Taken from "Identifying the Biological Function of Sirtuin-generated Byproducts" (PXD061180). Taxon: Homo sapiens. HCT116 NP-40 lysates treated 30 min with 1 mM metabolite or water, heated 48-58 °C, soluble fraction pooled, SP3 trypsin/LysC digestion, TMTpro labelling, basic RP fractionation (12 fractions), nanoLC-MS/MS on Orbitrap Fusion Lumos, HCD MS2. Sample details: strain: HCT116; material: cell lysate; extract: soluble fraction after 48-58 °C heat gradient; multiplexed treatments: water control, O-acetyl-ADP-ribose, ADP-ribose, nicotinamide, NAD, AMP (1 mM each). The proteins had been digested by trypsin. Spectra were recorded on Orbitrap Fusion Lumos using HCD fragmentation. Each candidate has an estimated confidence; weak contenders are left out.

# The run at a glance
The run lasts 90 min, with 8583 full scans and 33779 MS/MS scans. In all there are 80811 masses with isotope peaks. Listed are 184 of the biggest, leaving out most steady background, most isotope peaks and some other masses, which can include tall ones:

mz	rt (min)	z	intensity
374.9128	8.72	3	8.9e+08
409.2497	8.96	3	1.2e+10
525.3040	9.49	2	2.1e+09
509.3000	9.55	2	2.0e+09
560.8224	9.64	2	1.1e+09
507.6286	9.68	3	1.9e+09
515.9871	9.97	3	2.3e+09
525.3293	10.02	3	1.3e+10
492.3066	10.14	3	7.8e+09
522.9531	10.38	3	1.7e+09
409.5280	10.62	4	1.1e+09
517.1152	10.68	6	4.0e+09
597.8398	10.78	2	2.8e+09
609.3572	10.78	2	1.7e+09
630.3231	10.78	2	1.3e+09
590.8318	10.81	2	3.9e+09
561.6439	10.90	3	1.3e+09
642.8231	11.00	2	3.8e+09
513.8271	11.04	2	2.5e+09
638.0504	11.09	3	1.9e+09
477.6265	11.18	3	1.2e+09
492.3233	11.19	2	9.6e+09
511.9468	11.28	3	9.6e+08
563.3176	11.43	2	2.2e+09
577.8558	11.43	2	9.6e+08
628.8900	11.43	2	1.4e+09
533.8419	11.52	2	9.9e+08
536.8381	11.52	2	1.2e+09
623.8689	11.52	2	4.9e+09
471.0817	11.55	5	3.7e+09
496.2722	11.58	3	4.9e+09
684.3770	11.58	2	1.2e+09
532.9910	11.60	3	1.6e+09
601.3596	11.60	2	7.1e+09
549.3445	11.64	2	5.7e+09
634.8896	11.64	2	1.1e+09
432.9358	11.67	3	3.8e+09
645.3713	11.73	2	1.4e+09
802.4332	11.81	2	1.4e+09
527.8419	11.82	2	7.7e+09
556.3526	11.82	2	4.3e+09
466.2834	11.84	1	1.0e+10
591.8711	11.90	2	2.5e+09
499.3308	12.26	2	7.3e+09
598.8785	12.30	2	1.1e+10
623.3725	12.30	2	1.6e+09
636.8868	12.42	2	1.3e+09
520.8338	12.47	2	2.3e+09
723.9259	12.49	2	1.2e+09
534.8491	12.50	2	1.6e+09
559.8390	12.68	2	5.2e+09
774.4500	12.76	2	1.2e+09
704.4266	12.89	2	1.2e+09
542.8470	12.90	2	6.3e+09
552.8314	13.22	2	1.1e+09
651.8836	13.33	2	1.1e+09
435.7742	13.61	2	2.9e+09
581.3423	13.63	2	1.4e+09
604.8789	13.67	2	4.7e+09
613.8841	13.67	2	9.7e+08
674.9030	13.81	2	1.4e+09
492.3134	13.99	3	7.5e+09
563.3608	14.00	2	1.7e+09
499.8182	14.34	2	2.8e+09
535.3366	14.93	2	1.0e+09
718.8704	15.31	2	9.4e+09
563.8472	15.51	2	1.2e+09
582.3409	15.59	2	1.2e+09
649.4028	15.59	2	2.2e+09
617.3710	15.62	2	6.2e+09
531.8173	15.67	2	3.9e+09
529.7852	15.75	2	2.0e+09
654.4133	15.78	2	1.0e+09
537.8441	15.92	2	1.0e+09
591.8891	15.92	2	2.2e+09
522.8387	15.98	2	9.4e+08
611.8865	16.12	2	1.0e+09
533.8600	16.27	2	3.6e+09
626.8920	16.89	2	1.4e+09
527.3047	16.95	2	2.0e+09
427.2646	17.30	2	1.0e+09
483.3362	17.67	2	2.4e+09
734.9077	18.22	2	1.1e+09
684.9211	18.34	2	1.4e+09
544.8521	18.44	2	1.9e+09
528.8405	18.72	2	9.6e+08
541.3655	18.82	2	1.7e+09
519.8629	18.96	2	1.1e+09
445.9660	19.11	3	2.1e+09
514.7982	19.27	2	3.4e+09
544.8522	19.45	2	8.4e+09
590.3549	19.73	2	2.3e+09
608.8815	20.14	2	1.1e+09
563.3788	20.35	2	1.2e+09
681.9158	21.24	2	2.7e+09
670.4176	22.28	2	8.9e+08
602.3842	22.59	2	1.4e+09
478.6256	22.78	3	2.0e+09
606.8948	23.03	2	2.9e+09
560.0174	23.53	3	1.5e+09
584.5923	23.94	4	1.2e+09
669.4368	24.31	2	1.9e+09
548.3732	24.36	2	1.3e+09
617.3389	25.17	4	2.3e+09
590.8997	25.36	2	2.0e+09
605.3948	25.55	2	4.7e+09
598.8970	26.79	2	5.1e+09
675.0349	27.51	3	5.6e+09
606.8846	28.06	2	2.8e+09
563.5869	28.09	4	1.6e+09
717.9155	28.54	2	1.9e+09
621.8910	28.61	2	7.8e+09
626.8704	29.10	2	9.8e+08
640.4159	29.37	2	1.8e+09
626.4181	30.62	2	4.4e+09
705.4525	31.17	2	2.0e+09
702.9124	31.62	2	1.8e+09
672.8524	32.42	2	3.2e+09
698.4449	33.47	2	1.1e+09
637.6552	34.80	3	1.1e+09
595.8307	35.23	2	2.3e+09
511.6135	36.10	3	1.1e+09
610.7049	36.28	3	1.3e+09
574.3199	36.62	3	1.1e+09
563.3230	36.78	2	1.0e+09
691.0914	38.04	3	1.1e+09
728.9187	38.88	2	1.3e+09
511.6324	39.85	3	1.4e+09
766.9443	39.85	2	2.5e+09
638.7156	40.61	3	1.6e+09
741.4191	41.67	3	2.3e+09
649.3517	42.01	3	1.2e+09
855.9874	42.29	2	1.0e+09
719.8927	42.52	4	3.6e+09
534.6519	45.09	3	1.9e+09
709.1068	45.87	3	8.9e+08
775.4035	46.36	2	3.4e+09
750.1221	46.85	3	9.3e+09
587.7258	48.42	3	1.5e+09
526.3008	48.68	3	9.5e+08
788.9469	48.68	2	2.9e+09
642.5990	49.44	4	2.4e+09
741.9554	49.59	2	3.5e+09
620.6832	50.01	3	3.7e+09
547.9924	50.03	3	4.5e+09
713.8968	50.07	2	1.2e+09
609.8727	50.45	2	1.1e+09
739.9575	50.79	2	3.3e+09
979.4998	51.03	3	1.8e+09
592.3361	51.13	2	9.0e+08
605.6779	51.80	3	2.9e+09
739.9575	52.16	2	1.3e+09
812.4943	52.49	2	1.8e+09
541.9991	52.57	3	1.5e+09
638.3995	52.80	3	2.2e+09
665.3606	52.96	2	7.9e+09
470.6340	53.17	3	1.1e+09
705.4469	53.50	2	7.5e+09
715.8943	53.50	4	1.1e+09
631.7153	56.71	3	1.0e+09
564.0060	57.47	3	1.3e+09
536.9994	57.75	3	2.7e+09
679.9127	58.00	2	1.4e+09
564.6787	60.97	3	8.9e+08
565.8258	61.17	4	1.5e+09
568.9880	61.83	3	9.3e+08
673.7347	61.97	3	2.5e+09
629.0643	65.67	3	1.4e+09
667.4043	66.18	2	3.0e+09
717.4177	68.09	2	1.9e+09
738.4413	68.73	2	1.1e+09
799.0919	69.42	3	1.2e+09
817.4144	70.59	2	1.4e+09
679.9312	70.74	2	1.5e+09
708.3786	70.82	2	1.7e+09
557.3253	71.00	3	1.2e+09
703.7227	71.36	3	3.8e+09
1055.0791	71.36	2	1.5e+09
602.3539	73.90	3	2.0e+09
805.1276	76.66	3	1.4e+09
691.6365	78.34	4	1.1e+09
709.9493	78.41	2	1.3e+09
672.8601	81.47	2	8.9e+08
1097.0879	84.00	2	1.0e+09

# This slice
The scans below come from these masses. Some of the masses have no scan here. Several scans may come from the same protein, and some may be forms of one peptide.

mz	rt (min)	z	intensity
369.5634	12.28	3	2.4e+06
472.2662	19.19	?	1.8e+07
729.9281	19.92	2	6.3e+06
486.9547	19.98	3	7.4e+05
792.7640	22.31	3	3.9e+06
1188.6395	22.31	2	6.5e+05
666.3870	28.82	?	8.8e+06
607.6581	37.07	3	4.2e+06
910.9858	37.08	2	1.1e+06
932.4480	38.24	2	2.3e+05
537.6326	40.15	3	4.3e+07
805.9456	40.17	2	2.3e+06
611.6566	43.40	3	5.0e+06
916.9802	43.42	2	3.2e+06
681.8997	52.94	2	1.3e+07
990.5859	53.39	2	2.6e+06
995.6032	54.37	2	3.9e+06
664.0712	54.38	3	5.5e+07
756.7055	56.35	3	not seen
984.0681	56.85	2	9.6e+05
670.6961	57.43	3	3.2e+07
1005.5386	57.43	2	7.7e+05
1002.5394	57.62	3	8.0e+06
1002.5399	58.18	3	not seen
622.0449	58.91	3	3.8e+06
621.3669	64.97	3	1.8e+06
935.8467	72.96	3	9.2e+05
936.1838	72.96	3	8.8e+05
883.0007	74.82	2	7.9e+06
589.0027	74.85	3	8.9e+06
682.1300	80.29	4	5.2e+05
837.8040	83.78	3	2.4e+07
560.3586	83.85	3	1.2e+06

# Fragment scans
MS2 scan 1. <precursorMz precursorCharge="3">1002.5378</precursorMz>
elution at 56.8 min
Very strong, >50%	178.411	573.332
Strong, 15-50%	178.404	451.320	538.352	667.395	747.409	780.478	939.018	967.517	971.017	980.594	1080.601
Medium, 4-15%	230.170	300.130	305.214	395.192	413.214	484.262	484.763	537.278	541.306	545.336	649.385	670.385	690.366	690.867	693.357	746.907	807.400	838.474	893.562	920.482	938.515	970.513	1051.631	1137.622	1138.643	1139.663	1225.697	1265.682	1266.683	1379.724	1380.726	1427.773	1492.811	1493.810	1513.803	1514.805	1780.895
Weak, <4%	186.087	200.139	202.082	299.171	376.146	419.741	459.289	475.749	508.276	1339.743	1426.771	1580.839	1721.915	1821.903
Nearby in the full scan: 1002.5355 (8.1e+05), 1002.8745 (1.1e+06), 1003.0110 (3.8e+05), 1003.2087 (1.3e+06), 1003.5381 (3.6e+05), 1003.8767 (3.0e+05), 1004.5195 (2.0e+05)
Labelled peaks: b3+ (573.332) | y2+ (538.352) | y4+ (780.478) | b7+ (967.517) | y3+ (667.395) | b8+ (1080.601) | y1+ (451.320) | y6+ (980.594) | y12+ 13C (1514.805) | b12+ 13C (1493.810) | y7+ (1051.631) | b11+ 13C (1380.726) | b12+ (1492.811) | y12+ (1513.803) | y5+ (893.562) | b10+ 13C (1266.683) | b11+ (1379.724) | b10+ (1265.682) | b9+ (1137.622) | b6+ (838.474) | int(PPAE) (395.192) | whole tag (305.214) | b4+ (670.385) | int(IGQN) (413.214) | y9+ (1225.697) | a3+ (545.336) | int(GQN) (300.130) | y3-H2O+ (649.385) | y11+ 13C (1427.773) | y10+ (1339.743) | b2+ (459.289) | int(GQ) (186.087) | y11+ (1426.771) | int(SN) (202.082) | int(PPAEI) (508.276) | int(IGQ) (299.171) | int(SSNS) (376.146)
Candidate sequences: {"[TMTpro]-PGNPPAEIGQNISSNSSASILESK[TMTpro]": 0.99}
From: Bifunctional glutamate/proline--tRNA ligase (EPRS1, P07814)

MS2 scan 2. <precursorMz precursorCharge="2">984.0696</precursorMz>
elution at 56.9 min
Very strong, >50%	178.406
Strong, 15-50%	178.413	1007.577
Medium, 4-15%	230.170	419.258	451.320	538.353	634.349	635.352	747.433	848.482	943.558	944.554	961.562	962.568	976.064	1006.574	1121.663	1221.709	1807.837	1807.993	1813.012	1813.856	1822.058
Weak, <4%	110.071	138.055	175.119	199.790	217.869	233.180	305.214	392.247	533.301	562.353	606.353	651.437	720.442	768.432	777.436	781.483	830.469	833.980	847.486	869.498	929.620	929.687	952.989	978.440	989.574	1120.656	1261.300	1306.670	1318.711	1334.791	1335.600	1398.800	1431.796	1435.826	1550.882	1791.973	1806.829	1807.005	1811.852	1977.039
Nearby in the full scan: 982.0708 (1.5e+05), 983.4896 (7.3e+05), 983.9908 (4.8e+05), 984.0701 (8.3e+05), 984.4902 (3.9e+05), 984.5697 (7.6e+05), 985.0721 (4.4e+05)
Labelled peaks: b5+ (848.482) | y6+ (1006.574) | y1+ (451.320) | b6+ (961.562) | b4+ (747.433) | b1+ (419.258) | b3+ (634.349) | b6-H2O+ (943.558) | y2+ (538.353) | b5-H2O+ (830.469) | y3+ (651.437) | b2+ (533.301) | a3+ (606.353) | whole tag (305.214)
Candidate sequences: {"[TMTpro]-NNTLTLPEELSK[TMTpro]": 0.99}
From: Zinc finger protein 644 (ZNF644, Q9H582)

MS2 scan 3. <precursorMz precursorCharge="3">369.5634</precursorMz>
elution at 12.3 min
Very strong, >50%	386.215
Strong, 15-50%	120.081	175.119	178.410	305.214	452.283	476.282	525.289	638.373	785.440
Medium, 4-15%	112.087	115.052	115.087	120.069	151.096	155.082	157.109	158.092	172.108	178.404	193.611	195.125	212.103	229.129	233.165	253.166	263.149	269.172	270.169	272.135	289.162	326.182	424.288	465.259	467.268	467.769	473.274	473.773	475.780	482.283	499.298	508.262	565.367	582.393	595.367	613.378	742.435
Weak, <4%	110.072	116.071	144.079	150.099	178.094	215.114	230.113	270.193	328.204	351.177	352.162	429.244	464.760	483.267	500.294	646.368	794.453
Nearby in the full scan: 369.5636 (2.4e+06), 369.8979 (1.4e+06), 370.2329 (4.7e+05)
Labelled peaks: y4+ (386.215) | y6-NH3+ (638.373) | imm(F) (120.081) | b1+ (452.283) | y1+ (175.119) | y5-NH3+ (525.289) | whole tag (305.214) | y3+ (289.162) | imm(R-NH3) (112.087) | a1+ (424.288) | y3-NH3+ (272.135) | y1-NH3+ (158.092) | y4++ (193.611) | int(PGG) (212.103) | b2+ (565.367) | y5-NH3++ (263.149) | int(PG) (155.082) | y1-H2O+ (157.109) | y2-NH3+ (215.114) | y6++ (328.204) | int(LR) (270.193)
Candidate sequences: {"[TMTpro]-FLRPGGR": 0.95}
From: 12S rRNA N(4)-cytidine methyltransferase METTL15 (METTL15, A6NJ78)

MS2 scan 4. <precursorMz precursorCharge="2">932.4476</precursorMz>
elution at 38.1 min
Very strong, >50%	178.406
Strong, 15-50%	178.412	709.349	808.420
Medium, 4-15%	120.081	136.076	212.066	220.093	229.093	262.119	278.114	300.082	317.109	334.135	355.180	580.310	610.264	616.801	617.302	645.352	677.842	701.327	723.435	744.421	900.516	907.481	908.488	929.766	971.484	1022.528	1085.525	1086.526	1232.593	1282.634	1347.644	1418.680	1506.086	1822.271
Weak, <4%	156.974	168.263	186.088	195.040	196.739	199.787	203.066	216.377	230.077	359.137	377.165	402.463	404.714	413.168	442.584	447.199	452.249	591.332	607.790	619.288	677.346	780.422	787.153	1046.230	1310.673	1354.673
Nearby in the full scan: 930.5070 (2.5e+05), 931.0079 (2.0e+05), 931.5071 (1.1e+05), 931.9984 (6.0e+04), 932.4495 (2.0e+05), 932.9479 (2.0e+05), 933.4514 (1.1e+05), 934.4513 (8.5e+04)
Labelled peaks: b4+ (808.420) | b3+ (709.349) | b5+ (971.484) | b4-CH4SO+ (744.421) | b3-CH4SO+ (645.352) | b6+ (1085.525) | imm(Y) (136.076) | y3-NH3+ (317.109) | imm(F) (120.081) | b8-CH4SO+ (1282.634) | b2+ (580.310) | b7+ (1232.593) | b5-CH4SO+ (907.481) | y3+ (334.135) | y2+ (220.093) | int(NFNA) (447.199) | y2-NH3+ (203.066) | a4+ (780.422) | b1+ (452.249)
Candidate sequences: {"[TMTpro]-M[Oxidation]QEVYNFNAINNS": 0.99}
From: Leukotriene A-4 hydrolase (LTA4H, P09960)

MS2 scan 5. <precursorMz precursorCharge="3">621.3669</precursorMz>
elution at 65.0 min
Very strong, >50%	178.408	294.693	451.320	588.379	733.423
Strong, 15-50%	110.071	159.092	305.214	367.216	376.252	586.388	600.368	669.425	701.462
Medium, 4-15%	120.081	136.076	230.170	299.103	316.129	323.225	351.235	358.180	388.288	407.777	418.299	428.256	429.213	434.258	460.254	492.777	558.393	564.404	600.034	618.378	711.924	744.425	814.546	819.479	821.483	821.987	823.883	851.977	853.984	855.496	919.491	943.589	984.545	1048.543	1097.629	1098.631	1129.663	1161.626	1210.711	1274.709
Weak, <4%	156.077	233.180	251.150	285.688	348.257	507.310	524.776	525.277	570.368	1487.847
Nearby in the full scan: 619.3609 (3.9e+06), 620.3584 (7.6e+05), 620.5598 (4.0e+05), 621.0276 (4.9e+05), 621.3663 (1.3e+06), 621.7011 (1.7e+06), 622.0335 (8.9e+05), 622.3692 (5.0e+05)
Labelled peaks: y2+ (588.379) | y1+ (451.320) | y2++ (294.693) | b4+ (733.423) | imm(W) (159.092) | b1+ (376.252) | b3+ (586.388) | y3+ (701.462) | precursor-CH4SO+++ 13C (600.368) | b4-CH4SO+ (669.425) | imm(H) (110.071) | whole tag (305.214) | b6+ (1048.543) | precursor-CH4SO+++ (600.034) | b6-CH4SO+ (984.545) | int(WE) (316.129) | y4+ (814.546) | b7-CH4SO+ 13C (1098.631) | b7-CH4SO+ (1097.629) | b7+ (1161.626) | y3++ (351.235) | y5+ (943.589) | b8-CH4SO+ (1210.711) | a3+ (558.393) | int(WEL) (429.213) | int(PLM[Oxidation]) (358.180) | y4++ (407.777) | b8+ (1274.709) | y6+ (1129.663) | y2-H2O+ (570.368) | a1+ (348.257) | int(IH) (251.150)
Candidate sequences: {"[TMTpro]-APLM[Oxidation]WELIHK[TMTpro]": 0.99}
From: 12S rRNA N(4)-cytidine methyltransferase METTL15 (METTL15, A6NJ78)

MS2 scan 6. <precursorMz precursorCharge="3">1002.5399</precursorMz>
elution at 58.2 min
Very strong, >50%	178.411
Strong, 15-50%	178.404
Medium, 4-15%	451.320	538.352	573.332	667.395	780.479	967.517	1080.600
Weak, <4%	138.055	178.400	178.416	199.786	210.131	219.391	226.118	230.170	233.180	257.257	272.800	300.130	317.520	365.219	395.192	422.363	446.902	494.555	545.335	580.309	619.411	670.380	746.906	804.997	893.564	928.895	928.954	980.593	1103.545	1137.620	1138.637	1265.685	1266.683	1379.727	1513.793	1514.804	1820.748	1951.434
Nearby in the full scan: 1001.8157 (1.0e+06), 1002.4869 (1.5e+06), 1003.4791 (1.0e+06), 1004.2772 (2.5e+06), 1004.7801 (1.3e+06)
The same precursor as scan 1. Shared peaks include that scan's b11+, y1+, y2+, y3+, y4+, y5+, y6+ and y12+.
Labelled peaks: b3+ (573.332) | y4+ (780.479) | y2+ (538.352) | y1+ (451.320) | y3+ (667.395) | b7+ (967.517) | b8+ (1080.600) | y6+ (980.593) | y12+ 13C (1514.804) | y5+ (893.564) | b10+ 13C (1266.683) | int(PPAE) (395.192) | b10+ (1265.685) | b9+ (1137.620) | y12+ (1513.793) | b11+ (1379.727) | int(GQN) (300.130) | b4+ (670.380) | a3+ (545.335)
Candidate sequences: {"[TMTpro]-PGNPPAEIGQNISSNSSASILESK[TMTpro]": 0.99}
From: Bifunctional glutamate/proline--tRNA ligase (EPRS1, P07814)

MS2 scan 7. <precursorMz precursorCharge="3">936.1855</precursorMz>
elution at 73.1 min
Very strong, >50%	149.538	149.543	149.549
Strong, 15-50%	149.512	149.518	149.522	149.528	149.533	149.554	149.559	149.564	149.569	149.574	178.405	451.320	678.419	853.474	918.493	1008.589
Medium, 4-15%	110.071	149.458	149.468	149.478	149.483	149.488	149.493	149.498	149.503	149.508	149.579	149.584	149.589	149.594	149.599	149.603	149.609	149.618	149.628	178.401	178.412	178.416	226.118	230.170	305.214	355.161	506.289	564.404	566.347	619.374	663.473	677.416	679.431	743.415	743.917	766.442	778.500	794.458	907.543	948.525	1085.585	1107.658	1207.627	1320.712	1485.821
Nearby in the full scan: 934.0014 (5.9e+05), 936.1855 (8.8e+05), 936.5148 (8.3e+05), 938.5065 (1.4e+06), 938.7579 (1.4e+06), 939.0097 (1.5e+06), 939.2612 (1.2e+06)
Labelled peaks: y1+ (451.320) | b5+ (853.474) | y6+ (1008.589) | b9+ (1320.712) | b4+ (766.442) | b8+ (1207.627) | y11++ 13C (743.917) | y11+ (1485.821) | y2+ (564.404) | b3+ (619.374) | y11++ (743.415) | imm(H) (110.071) | y5+ (907.543) | y4+ (778.500) | y3+ (663.473) | whole tag (305.214) | y7+ (1107.658) | b2+ (506.289)
Candidate sequences: {"[TMTpro]-SNIFSPQELPGSHVTEDVLK[TMTpro] isolated at M+1": 0.99}
From: Centrosome-associated protein ALMS1 (ALMS1, Q8TCU4)

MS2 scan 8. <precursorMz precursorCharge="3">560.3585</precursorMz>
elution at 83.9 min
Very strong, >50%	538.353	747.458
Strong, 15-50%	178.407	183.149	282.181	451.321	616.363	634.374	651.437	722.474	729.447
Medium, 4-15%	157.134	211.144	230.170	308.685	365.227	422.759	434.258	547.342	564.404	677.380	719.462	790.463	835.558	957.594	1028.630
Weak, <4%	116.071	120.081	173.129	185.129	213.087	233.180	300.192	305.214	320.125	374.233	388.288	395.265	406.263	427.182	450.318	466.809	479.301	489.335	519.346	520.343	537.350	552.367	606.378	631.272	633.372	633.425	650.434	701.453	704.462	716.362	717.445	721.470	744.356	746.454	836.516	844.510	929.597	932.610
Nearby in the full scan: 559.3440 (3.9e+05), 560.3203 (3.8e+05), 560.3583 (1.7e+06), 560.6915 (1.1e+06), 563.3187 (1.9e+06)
Labelled peaks: b4+ (747.458) | y2+ (538.353) | y1+ (451.321) | b3+ (634.374) | y3+ (651.437) | y4+ (722.474) | int(LP-CO) (183.149) | b3-H2O+ (616.363) | b4-H2O+ (729.447) | int(PIA) (282.181) | int(LP) (211.144) | a4+ (719.462) | b7+ (1028.630) | b2+ (547.342) | b1+ (434.258) | b6+ (957.594) | int(IA-CO) (157.134) | y5+ (835.558) | whole tag (305.214) | y6+ (932.610) | b5+ (844.510) | y4-H2O+ (704.462) | y3-H2O+ (633.425) | y6++ (466.809) | y2-H2O+ (520.343) | a1+ (406.263) | a3+ (606.378) | a6+ (929.597) | int(IA) (185.129) | int(LPIA) (395.265) | a2+ (519.346)
Candidate sequences: {"[TMTpro]-EISLPIALSK[TMTpro]": 0.99}
From: Leukotriene A-4 hydrolase (LTA4H, P09960)

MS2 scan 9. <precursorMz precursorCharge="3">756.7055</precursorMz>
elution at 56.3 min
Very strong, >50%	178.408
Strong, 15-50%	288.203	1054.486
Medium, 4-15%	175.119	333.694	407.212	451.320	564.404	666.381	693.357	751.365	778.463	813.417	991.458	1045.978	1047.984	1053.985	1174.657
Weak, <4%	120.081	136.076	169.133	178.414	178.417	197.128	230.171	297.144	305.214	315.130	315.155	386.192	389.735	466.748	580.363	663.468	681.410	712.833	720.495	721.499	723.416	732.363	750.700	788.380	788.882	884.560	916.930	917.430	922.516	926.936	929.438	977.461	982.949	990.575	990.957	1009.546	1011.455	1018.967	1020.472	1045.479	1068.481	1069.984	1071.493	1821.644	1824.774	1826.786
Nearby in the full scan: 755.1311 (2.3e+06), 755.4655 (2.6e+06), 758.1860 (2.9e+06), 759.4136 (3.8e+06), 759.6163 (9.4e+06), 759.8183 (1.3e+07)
Labelled peaks: none
Candidate sequences: no peptide assigned

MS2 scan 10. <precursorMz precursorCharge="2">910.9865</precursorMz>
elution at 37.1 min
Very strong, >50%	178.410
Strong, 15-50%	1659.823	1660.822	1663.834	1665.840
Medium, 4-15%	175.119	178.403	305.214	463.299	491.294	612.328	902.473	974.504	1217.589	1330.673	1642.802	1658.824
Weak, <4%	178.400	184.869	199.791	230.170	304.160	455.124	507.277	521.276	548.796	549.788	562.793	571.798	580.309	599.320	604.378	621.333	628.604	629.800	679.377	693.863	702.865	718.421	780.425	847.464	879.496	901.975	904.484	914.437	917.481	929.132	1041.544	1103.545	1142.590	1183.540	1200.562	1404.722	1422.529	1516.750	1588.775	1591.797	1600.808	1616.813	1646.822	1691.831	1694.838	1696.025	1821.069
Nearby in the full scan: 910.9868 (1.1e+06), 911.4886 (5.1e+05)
Labelled peaks: y11+ (1330.673) | y8+ (974.504) | y1+ (175.119) | y10+ (1217.589) | b1+ (491.294) | a1+ (463.299) | precursor-NH3++ (902.473) | whole tag (305.214) | b8-H2O++ (612.328) | y9+ (1103.545) | b2+ (604.378) | b7-H2O++ (562.793) | b5+ (904.484) | y4+ (580.309) | b7++ (571.798) | b4+ (847.464) | b9++ (702.865) | y7+ (917.481) | precursor-H2O++ (901.975) | b3+ (718.421) | y5+ (679.377) | y6+ (780.425) | y10-NH3+ (1200.562) | b8++ (621.333) | b9+ (1404.722) | b6+ (1041.544) | b7+ (1142.590) | y2+ (304.160) | b9-H2O++ (693.863) | b6++ (521.276)
Candidate sequences: {"[TMTpro]-WLNEGHTVYLER": 0.99}
From: Leukotriene A-4 hydrolase (LTA4H, P09960)

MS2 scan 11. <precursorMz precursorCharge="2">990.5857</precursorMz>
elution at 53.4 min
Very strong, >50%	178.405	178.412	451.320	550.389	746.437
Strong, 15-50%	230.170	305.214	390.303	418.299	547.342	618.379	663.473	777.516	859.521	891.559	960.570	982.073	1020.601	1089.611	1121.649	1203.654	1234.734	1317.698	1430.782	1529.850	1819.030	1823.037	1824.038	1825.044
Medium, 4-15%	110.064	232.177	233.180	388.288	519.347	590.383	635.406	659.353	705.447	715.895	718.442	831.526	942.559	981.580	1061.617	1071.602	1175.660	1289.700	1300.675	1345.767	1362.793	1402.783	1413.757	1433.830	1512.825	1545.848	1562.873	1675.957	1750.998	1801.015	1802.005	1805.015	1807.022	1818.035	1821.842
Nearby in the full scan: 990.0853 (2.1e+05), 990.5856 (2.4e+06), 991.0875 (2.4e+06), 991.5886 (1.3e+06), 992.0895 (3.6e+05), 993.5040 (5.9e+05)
Labelled peaks: y1+ (451.320) | b4+ (746.437) | y2+ (550.389) | b5+ (859.521) | b2+ (547.342) | b1+ (418.299) | b9+ (1317.698) | b10+ (1430.782) | y7+ (1121.649) | b11+ (1529.850) | b3+ (618.379) | precursor-NH3++ (982.073) | y5+ (891.559) | b6+ (960.570) | b7+ (1089.611) | y8+ (1234.734) | whole tag (305.214) | b8+ (1203.654) | y6+ (1020.601) | a1+ (390.303) | y4+ (777.516) | y3+ (663.473) | y11+ (1562.873) | y10+ (1433.830) | precursor-H2O++ (981.580) | y9+ (1362.793) | a4+ (718.442) | b7-H2O+ (1071.602) | b11-NH3+ (1512.825) | a5+ (831.526) | b9-NH3+ (1300.675) | a9+ (1289.700) | y9-NH3+ (1345.767) | y11-NH3+ (1545.848) | a2+ (519.347) | b6-H2O+ (942.559) | b10-NH3+ (1413.757) | a10+ (1402.783) | a7+ (1061.617) | a3+ (590.383) | a8+ (1175.660)
Candidate sequences: {"[TMTpro]-LEAQLTENNIVK[TMTpro]": 0.99}
From: Prefoldin subunit 6 (PFDN6, O15212)

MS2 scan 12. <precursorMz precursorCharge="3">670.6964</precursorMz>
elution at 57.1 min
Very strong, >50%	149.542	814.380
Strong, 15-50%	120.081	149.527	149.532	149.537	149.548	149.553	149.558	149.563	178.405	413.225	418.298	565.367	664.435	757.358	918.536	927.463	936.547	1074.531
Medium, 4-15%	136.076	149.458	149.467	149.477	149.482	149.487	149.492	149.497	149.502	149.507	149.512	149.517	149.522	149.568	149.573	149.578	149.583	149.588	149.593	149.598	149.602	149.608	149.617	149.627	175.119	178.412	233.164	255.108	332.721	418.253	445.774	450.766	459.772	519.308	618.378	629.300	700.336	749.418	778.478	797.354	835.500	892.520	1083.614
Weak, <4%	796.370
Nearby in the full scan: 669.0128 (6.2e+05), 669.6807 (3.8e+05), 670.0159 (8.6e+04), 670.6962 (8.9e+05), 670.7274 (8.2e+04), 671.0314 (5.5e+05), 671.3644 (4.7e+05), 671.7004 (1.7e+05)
Labelled peaks: y8+ (814.380) | b2+ (565.367) | imm(F) (120.081) | y9+ (927.463) | b3+ (664.435) | b6-H2O+ (918.536) | b6+ (936.547) | y7+ (757.358) | b1+ (418.298) | y3+ (413.225) | y10+ (1074.531) | b5+ (835.500) | b4+ (778.478) | y1+ (175.119) | b7+ (1083.614) | y5+ (629.300) | y8-NH3+ (797.354) | y6+ (700.336) | y8-H2O+ (796.370)
Candidate sequences: {"[TMTpro]-IFVNGTFIGGATDTHR": 0.99}
From: Glutaredoxin-2, mitochondrial (GLRX2, Q9NS18)

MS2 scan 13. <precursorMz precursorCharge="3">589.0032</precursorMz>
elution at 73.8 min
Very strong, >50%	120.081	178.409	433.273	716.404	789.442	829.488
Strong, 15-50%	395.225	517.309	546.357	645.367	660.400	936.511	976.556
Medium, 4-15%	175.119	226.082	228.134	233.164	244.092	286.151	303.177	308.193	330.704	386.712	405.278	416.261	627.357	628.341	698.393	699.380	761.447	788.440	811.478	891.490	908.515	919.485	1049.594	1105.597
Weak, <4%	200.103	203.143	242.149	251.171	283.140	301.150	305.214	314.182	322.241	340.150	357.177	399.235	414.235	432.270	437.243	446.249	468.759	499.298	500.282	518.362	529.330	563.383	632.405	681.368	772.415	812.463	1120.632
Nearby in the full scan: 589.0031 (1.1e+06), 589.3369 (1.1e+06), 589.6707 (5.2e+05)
Labelled peaks: b4+ (789.442) | y6+ (716.404) | imm(F) (120.081) | b1+ (433.273) | y7+ (829.488) | b5+ (936.511) | y5+ (645.367) | b2+ (546.357) | b3+ (660.400) | y4+ (517.309) | y8+ (976.556) | y1+ (175.119) | y3+ (416.261) | a4+ (761.447) | int(NE) (244.092) | y2+ (303.177) | y2-NH3+ (286.151) | a5+ (908.515) | b5-NH3+ (919.485) | y5-NH3+ (628.341) | y9+ (1105.597) | y6-NH3+ (699.380) | int(NE-H2O) (226.082) | int(LN) (228.134) | y6-H2O+ (698.393) | y5-H2O+ (627.357) | a1+ (405.278) | b6+ (1049.594) | y7-H2O+ (811.478) | y5-H2O++ (314.182) | b7+ (1120.632) | a2+ (518.362) | whole tag (305.214) | y4-H2O+ (499.298) | y7-NH3+ (812.463) | y3-NH3+ (399.235) | int(AQ) (200.103) | int(AQT) (301.150) | int(LAQT) (414.235) | y4-NH3+ (500.282) | b4-NH3+ (772.415) | a3+ (632.405) | int(AQT-H2O) (283.140) | b2-NH3+ (529.330) | int(LQ) (242.149) | int(LNE) (357.177)
Candidate sequences: {"[TMTpro]-QLNEFLAQTLQR": 0.99}
From: Leukotriene A-4 hydrolase (LTA4H, P09960)

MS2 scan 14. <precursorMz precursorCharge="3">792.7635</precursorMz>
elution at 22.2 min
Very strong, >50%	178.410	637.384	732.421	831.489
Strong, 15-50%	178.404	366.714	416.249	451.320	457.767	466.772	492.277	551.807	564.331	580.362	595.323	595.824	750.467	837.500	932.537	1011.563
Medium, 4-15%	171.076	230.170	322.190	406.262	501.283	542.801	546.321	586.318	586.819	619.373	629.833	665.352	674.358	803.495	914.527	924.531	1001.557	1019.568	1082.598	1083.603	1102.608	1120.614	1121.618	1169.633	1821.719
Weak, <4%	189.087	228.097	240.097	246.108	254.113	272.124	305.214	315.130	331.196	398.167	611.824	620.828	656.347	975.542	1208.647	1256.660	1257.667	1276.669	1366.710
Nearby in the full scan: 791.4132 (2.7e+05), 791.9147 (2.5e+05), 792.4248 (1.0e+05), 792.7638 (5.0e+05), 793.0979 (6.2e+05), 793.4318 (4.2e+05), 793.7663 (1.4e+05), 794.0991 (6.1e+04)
Labelled peaks: y3+ (637.384) | b6+ (831.489) | b5+ (732.421) | b3+ (564.331) | y1+ (451.320) | b7+ (932.537) | y5+ (837.500) | y4+ (750.467) | y2+ (580.362) | y7+ (1011.563) | y6+ (924.531) | b8+ (1019.568) | int(TS-H2O) (171.076) | y8+ 13C (1083.603) | a6+ (803.495) | b8-H2O+ (1001.557) | b9+ 13C (1121.618) | b3-H2O+ (546.321) | y9+ (1169.633) | y8+ (1082.598) | y3-H2O+ (619.373) | b9+ (1120.614) | b7-H2O+ (914.527) | b1+ (406.262) | b9-H2O+ (1102.608) | whole tag (305.214) | int(SSA-H2O) (228.097) | y10+ 13C (1257.667) | int(SSA) (246.108) | b11-H2O+ (1276.669) | y10+ (1256.660) | int(TS) (189.087)
Candidate sequences: {"[TMTpro]-TGTPAVTSTSSASSSLGEK[TMTpro]": 0.99}
From: Centrosome-associated protein ALMS1 (ALMS1, Q8TCU4)

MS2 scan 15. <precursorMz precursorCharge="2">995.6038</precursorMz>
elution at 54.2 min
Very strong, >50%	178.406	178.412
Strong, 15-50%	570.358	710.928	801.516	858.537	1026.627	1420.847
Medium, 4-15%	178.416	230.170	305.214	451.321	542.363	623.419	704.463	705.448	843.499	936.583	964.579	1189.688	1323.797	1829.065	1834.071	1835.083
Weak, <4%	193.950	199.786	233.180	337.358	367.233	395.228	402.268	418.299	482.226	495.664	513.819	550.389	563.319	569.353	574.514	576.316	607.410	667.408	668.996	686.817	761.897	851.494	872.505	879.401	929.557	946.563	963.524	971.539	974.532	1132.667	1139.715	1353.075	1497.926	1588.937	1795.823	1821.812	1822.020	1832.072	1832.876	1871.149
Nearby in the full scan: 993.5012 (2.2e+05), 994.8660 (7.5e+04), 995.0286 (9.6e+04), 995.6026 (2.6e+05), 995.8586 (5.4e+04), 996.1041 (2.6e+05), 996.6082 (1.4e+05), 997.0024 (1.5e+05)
Labelled peaks: b3+ (570.358) | y12+ (1420.847) | y8+ (1026.627) | y5+ (801.516) | y6+ (858.537) | y12++ (710.928) | a3+ (542.363) | y1+ (451.321) | b7+ (964.579) | whole tag (305.214) | y4+ (704.463) | b10+ (1189.688) | y11+ (1323.797) | a7+ (936.583) | b6+ (851.494) | y14+ (1588.937) | y9+ (1139.715) | int(PAPPSL) (563.319) | int(PPSL) (395.228) | y2+ (550.389) | b1+ (402.268) | y3+ (607.410) | b9+ (1132.667) | b7-H2O+ (946.563) | b4+ (667.408) | y8++ (513.819)
Candidate sequences: {"[TMTpro]-PPAPPSLPAGPPGVK[TMTpro]": 0.99}
From: Splicing factor 3A subunit 2 (SF3A2, Q15428)

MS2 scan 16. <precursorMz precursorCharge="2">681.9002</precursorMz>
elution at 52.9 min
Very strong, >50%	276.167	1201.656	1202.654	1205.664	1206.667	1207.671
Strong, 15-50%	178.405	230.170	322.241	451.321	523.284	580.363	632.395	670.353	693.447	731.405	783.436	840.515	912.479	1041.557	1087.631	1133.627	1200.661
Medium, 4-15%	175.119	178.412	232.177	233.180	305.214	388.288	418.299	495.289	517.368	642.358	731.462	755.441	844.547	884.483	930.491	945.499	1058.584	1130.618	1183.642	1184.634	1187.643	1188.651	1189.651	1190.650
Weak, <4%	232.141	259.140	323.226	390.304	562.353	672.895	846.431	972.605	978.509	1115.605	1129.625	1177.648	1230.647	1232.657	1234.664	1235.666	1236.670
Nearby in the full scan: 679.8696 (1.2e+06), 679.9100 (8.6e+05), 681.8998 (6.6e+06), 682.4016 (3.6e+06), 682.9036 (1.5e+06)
Labelled peaks: y2+ (276.167) | y6+ (731.405) | b7+ (1087.631) | b3+ (632.395) | whole tag (305.214) | b4+ (731.462) | b1+ (418.299) | b5+ (844.547) | y8+ (945.499) | y1+ (175.119) | b2+ (517.368) | y7+ (846.431) | precursor-H2O++ (672.895) | a1+ (390.304) | y2-NH3+ (259.140) | b6+ (972.605)
Candidate sequences: {"[TMTpro]-LVDVLQDTR": 0.99}
From: Deoxyhypusine hydroxylase (DOHH, Q9BU89)

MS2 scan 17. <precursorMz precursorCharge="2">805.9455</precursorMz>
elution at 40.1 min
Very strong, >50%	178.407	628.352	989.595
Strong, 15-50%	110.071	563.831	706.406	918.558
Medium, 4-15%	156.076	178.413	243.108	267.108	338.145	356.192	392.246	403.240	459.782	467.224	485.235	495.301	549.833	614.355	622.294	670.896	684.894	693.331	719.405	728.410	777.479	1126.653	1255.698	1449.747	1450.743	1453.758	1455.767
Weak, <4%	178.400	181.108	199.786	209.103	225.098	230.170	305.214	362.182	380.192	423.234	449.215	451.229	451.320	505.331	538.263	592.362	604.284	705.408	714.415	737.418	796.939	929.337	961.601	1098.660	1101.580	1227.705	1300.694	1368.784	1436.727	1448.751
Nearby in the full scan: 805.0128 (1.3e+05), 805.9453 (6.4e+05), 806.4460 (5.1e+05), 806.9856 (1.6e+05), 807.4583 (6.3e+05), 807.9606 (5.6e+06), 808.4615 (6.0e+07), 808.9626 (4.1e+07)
Labelled peaks: b9++ (628.352) | b7+ (989.595) | b6+ (918.558) | b8++ (563.831) | imm(H) (110.071) | b4+ (706.406) | y1+ (156.076) | b11++ (728.410) | y2+ (243.108) | b11-H2O++ (719.405) | b10++ (684.894) | y5+ (622.294) | y3+ (356.192) | y6+ (693.331) | int(AHE) (338.145) | y4+ (485.235) | int(HE) (267.108) | b9+ (1255.698) | b8+ (1126.653) | y4-H2O+ (467.224) | b1+ (392.246) | int(HEI) (380.192) | int(IAHE) (451.229) | y2-H2O+ (225.098) | int(HEI-H2O) (362.182) | b3+ (592.362) | int(AH) (209.103) | precursor-H2O++ (796.939) | a8+ (1098.660) | int(AH-CO) (181.108) | b2+ (505.331) | whole tag (305.214) | a9+ (1227.705) | a7+ (961.601) | y5-H2O+ (604.284) | b10+ (1368.784)
Candidate sequences: {"[TMTpro]-SLSNVIAHEISH": 0.99}
From: Leukotriene A-4 hydrolase (LTA4H, P09960)

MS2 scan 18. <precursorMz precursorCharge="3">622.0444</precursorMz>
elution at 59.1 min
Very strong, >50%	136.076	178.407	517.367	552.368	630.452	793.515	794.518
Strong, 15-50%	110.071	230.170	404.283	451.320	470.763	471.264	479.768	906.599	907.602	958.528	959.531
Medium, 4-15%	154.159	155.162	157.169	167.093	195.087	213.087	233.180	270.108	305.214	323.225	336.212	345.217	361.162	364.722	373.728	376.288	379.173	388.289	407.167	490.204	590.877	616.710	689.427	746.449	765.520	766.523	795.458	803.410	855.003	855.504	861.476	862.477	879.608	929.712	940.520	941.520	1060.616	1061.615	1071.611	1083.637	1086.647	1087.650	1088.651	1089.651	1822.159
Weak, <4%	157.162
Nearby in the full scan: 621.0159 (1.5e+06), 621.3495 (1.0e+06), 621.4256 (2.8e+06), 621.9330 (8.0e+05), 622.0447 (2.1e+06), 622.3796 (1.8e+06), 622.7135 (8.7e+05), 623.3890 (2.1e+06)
Labelled peaks: b3+ (630.452) | b4+ (793.515) | b2+ (517.367) | imm(Y) (136.076) | y2+ (552.368) | y1+ (451.320) | y6+ (958.528) | b1+ (404.283) | y6++ (479.768) | imm(H) (110.071) | b5+ (906.599) | y6-H2O++ 13C (471.264) | y6-H2O++ (470.763) | y4+ (746.449) | y3++ (345.217) | whole tag (305.214) | y4-H2O++ (364.722) | int(GH) (195.087) | y4++ (373.728) | y5+ 13C (862.477) | y3+ (689.427) | y5+ (861.476) | int(PDG) (270.108) | y3-H2O++ (336.212) | a1+ (376.288) | y6-H2O+ (940.520) | int(GH-CO) (167.093) | int(PD) (213.087) | a4+ (765.520) | int(PDGH) (407.167) | y7+ (1071.611)
Candidate sequences: {"[TMTpro]-VLIYIPDGHTK[TMTpro]": 0.99}
From: Bifunctional glutamate/proline--tRNA ligase (EPRS1, P07814)

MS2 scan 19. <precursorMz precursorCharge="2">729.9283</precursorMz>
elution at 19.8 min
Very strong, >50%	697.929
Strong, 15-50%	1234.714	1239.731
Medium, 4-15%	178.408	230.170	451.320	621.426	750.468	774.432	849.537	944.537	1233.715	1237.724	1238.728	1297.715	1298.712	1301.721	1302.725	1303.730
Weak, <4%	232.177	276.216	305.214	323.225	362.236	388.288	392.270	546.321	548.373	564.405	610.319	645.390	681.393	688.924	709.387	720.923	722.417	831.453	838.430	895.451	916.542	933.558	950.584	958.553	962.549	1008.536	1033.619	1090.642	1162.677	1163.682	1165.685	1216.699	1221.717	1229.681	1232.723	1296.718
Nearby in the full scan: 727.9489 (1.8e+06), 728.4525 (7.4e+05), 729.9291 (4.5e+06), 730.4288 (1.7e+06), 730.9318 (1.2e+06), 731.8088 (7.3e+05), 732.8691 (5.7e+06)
Labelled peaks: precursor-CH4SO++ (697.929) | y3+ (621.426) | y1+ (451.320) | y4+ (750.468) | b5-CH4SO+ (774.432) | y5+ (849.537) | b7-CH4SO+ (944.537) | b5+ (838.430) | y6+ (950.584) | b7+ (1008.536) | whole tag (305.214) | b4-CH4SO+ (645.390) | b6-CH4SO+ (831.453) | b4+ (709.387) | b1+ (362.236) | y6-NH3+ (933.558) | b3+ (610.319) | b6+ (895.451) | y2+ (564.405) | y7-CH4SO+ (1033.619) | precursor-H2O++ (720.923) | b3-CH4SO+ (546.321) | a4+ (681.393)
Candidate sequences: {"[TMTpro]-GM[Oxidation]TVEGLK[TMTpro]": 0.99}
From: Bifunctional glutamate/proline--tRNA ligase (EPRS1, P07814)

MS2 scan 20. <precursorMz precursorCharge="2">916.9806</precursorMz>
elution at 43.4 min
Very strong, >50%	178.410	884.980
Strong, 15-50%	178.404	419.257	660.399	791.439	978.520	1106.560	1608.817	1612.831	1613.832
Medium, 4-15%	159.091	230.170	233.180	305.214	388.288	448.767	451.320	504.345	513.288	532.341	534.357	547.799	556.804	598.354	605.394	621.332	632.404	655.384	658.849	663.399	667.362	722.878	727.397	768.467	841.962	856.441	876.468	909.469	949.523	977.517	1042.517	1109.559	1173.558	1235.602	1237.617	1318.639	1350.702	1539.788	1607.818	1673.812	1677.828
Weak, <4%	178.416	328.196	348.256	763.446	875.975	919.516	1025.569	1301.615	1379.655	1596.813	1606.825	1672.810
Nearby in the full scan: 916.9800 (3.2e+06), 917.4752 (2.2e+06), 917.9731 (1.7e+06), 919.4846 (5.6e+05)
Labelled peaks: precursor-CH4SO++ (884.980) | b3+ (660.399) | b4+ (791.439) | b1+ (419.257) | y5-CH4SO+ (978.520) | b6+ (1106.560) | b2+ (532.341) | b7+ (1235.602) | b5+ (977.517) | y1+ (451.320) | y6-CH4SO+ (1109.559) | y3-CH4SO+ (663.399) | y2-CH4SO+ (534.357) | whole tag (305.214) | a5+ (949.523) | y3+ (727.397) | y4+ (856.441) | y7-CH4SO+ (1237.617) | b8-CH4SO+ (1318.639) | y8-CH4SO+ (1350.702) | y5+ (1042.517) | a3+ (632.404) | a2+ (504.345) | y6+ (1173.558) | y2+ (598.354) | imm(W) (159.091) | y7+ (1301.615) | a4+ (763.446)
Candidate sequences: {"[TMTpro]-NLQMWEEM[Oxidation]K[TMTpro]": 0.99}
From: Bifunctional glutamate/proline--tRNA ligase (EPRS1, P07814)

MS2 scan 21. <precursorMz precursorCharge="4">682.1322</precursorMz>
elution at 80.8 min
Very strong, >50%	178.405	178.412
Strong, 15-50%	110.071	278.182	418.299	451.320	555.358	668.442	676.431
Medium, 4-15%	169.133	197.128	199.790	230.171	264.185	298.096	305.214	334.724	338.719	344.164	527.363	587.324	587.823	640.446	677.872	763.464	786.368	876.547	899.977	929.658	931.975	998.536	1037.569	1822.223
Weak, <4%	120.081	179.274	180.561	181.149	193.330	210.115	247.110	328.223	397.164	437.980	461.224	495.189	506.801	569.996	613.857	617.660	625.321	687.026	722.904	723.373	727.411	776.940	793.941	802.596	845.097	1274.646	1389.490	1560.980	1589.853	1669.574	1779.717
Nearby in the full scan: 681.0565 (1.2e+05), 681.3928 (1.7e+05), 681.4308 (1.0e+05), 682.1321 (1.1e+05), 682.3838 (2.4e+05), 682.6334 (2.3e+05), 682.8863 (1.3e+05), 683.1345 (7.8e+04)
Labelled peaks: b2+ (555.358) | y3+ (676.431) | b3+ (668.442) | y1+ (451.320) | b1+ (418.299) | b2++ (278.182) | imm(H) (110.071) | y4+ (763.464) | y3++ (338.719) | int(PV-CO) (169.133) | int(PVM[Oxidation]) (344.164) | a3+ (640.446) | b9++ (677.872) | b3++ (334.724) | a2+ (527.363) | int(PV) (197.128) | y7++ 13C (587.823) | y5+ (876.547) | int(HC[Carbamidomethyl]) (298.096) | y7++ (587.324) | whole tag (305.214) | b10++ (727.411) | b11++ (776.940) | int(VM[Oxidation]) (247.110) | int(VHC[Carbamidomethyl]) (397.164)
Candidate sequences: {"[TMTpro]-LHIPVM[Oxidation]VDEVVHC[Carbamidomethyl]LSPQK[TMTpro]": 0.99}
From: 12S rRNA N(4)-cytidine methyltransferase METTL15 (METTL15, A6NJ78) (or a close relative)

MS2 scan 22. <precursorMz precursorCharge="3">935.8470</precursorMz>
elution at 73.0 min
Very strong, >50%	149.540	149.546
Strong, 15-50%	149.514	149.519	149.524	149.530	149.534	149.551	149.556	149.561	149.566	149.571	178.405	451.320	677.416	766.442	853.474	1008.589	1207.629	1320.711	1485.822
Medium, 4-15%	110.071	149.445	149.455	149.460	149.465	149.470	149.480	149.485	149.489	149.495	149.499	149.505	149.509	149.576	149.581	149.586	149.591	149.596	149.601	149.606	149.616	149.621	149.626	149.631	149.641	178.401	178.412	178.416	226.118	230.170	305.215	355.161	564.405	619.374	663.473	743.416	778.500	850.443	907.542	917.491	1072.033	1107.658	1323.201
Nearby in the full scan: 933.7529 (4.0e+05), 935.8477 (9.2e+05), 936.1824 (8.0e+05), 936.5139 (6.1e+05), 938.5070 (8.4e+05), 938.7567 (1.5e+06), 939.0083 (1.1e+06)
Labelled peaks: b5+ (853.474) | y6+ (1008.589) | y1+ (451.320) | b9+ (1320.711) | b8+ (1207.629) | y11+ (1485.822) | b4+ (766.442) | y11++ (743.416) | y2+ (564.405) | int(PQE) (355.161) | b3+ (619.374) | y7+ (1107.658) | y5+ (907.542) | y4+ (778.500) | y3+ (663.473) | imm(H) (110.071) | whole tag (305.215) | b17++ (1072.033)
Candidate sequences: {"[TMTpro]-SNIFSPQELPGSHVTEDVLK[TMTpro]": 0.99}
From: Centrosome-associated protein ALMS1 (ALMS1, Q8TCU4)

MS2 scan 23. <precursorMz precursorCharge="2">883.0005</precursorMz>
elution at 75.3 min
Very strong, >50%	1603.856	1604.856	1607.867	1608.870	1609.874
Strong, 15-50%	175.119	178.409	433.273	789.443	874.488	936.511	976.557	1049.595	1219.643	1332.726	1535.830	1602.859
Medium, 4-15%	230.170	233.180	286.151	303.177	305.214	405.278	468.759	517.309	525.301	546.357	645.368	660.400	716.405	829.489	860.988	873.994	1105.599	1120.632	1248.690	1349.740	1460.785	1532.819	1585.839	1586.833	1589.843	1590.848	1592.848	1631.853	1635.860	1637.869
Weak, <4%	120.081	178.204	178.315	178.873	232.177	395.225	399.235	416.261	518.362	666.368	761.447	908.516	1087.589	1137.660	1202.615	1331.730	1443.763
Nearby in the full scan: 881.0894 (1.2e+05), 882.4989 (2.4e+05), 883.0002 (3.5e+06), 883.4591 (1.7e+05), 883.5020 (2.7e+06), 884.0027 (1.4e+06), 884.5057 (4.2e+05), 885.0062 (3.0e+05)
The same neutral mass as scan 13, in a different charge state, but 2 min later. Recurring here: that scan's y2+, y3+, y4+, y5+, y6+, y7+, y8+ and y9+.
Labelled peaks: y11+ (1332.726) | b1+ (433.273) | y8+ (976.557) | y10+ (1219.643) | precursor-NH3++ (874.488) | b5+ (936.511) | b4+ (789.443) | b6+ (1049.595) | y1+ (175.119) | b7+ (1120.632) | b2+ (546.357) | y9+ (1105.599) | y6+ (716.405) | y7+ (829.489) | b3+ (660.400) | whole tag (305.214) | a1+ (405.278) | y2-NH3+ (286.151) | b8+ (1248.690) | precursor-H2O++ (873.994) | y5+ (645.368) | y4+ (517.309) | y2+ (303.177) | b9+ (1349.740) | y10-NH3+ (1202.615) | y3+ (416.261) | imm(F) (120.081) | a4+ (761.447) | b9-H2O+ (1331.730) | a5+ (908.516) | a2+ (518.362) | y9-H2O+ (1087.589) | y3-NH3+ (399.235)
Candidate sequences: {"[TMTpro]-QLNEFLAQTLQR": 0.99}
From: Leukotriene A-4 hydrolase (LTA4H, P09960)

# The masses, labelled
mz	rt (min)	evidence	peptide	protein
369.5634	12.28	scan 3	[TMTpro]-FLRPGGR	METTL15
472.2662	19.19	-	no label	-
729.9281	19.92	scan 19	[TMTpro]-GM[Oxidation]TVEGLK[TMTpro]	EPRS1
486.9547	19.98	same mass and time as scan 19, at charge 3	[TMTpro]-GM[Oxidation]TVEGLK[TMTpro]	EPRS1
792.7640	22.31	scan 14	[TMTpro]-TGTPAVTSTSSASSSLGEK[TMTpro]	ALMS1
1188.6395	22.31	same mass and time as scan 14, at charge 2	[TMTpro]-TGTPAVTSTSSASSSLGEK[TMTpro]	ALMS1
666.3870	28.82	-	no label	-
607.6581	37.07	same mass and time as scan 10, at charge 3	[TMTpro]-WLNEGHTVYLER	LTA4H
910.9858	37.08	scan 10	[TMTpro]-WLNEGHTVYLER	LTA4H
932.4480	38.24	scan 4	[TMTpro]-M[Oxidation]QEVYNFNAINNS	LTA4H
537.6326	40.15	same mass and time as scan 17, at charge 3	[TMTpro]-SLSNVIAHEISH	LTA4H
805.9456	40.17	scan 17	[TMTpro]-SLSNVIAHEISH	LTA4H
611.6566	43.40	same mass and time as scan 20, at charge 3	[TMTpro]-NLQMWEEM[Oxidation]K[TMTpro]	EPRS1
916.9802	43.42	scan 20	[TMTpro]-NLQMWEEM[Oxidation]K[TMTpro]	EPRS1
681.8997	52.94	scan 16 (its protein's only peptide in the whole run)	[TMTpro]-LVDVLQDTR	DOHH (rests on one peptide)
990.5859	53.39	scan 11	[TMTpro]-LEAQLTENNIVK[TMTpro]	PFDN6
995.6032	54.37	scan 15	[TMTpro]-PPAPPSLPAGPPGVK[TMTpro]	SF3A2
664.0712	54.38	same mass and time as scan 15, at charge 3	[TMTpro]-PPAPPSLPAGPPGVK[TMTpro]	SF3A2
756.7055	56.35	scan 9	no label	-
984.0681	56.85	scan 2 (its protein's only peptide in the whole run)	[TMTpro]-NNTLTLPEELSK[TMTpro]	ZNF644 (rests on one peptide)
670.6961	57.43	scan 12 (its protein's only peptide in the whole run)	[TMTpro]-IFVNGTFIGGATDTHR	GLRX2 (rests on one peptide)
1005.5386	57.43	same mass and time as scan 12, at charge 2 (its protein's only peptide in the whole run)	[TMTpro]-IFVNGTFIGGATDTHR	GLRX2 (rests on one peptide)
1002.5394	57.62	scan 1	[TMTpro]-PGNPPAEIGQNISSNSSASILESK[TMTpro]	EPRS1
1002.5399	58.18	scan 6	[TMTpro]-PGNPPAEIGQNISSNSSASILESK[TMTpro]	EPRS1
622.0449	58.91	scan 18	[TMTpro]-VLIYIPDGHTK[TMTpro]	EPRS1
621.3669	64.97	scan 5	[TMTpro]-APLM[Oxidation]WELIHK[TMTpro]	METTL15
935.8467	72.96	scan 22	[TMTpro]-SNIFSPQELPGSHVTEDVLK[TMTpro]	ALMS1
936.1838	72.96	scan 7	[TMTpro]-SNIFSPQELPGSHVTEDVLK[TMTpro] isolated at M+1	ALMS1
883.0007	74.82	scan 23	[TMTpro]-QLNEFLAQTLQR	LTA4H
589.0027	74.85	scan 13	[TMTpro]-QLNEFLAQTLQR	LTA4H
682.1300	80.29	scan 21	[TMTpro]-LHIPVM[Oxidation]VDEVVHC[Carbamidomethyl]LSPQK[TMTpro]	METTL15 (or a close relative)
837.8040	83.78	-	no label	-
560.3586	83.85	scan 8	[TMTpro]-EISLPIALSK[TMTpro]	LTA4H

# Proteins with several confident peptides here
- Scans 1, 6, 18, 19 and 20: 4 peptides of Bifunctional glutamate/proline--tRNA ligase (EPRS1, P07814). These scans cover residues 319-327, 465-472, 698-708 and 801-824 of its 1512 residues.
- Scans 3, 5 and 21: 3 peptides of 12S rRNA N(4)-cytidine methyltransferase METTL15 (METTL15, A6NJ78). These scans cover residues 71-88, 309-315 and 371-380 of its 407 residues. 1 of the peptides could also come from a close relative.
- Scans 4, 8, 10, 13, 17 and 23: 5 peptides of Leukotriene A-4 hydrolase (LTA4H, P09960). These scans cover residues 88-97, 289-300, 316-327, 499-510 and 521-533 of its 611 residues.
- Scans 7, 14 and 22: 2 peptides of Centrosome-associated protein ALMS1 (ALMS1, Q8TCU4). These scans cover residues 848-866 and 2101-2120 of its 4168 residues.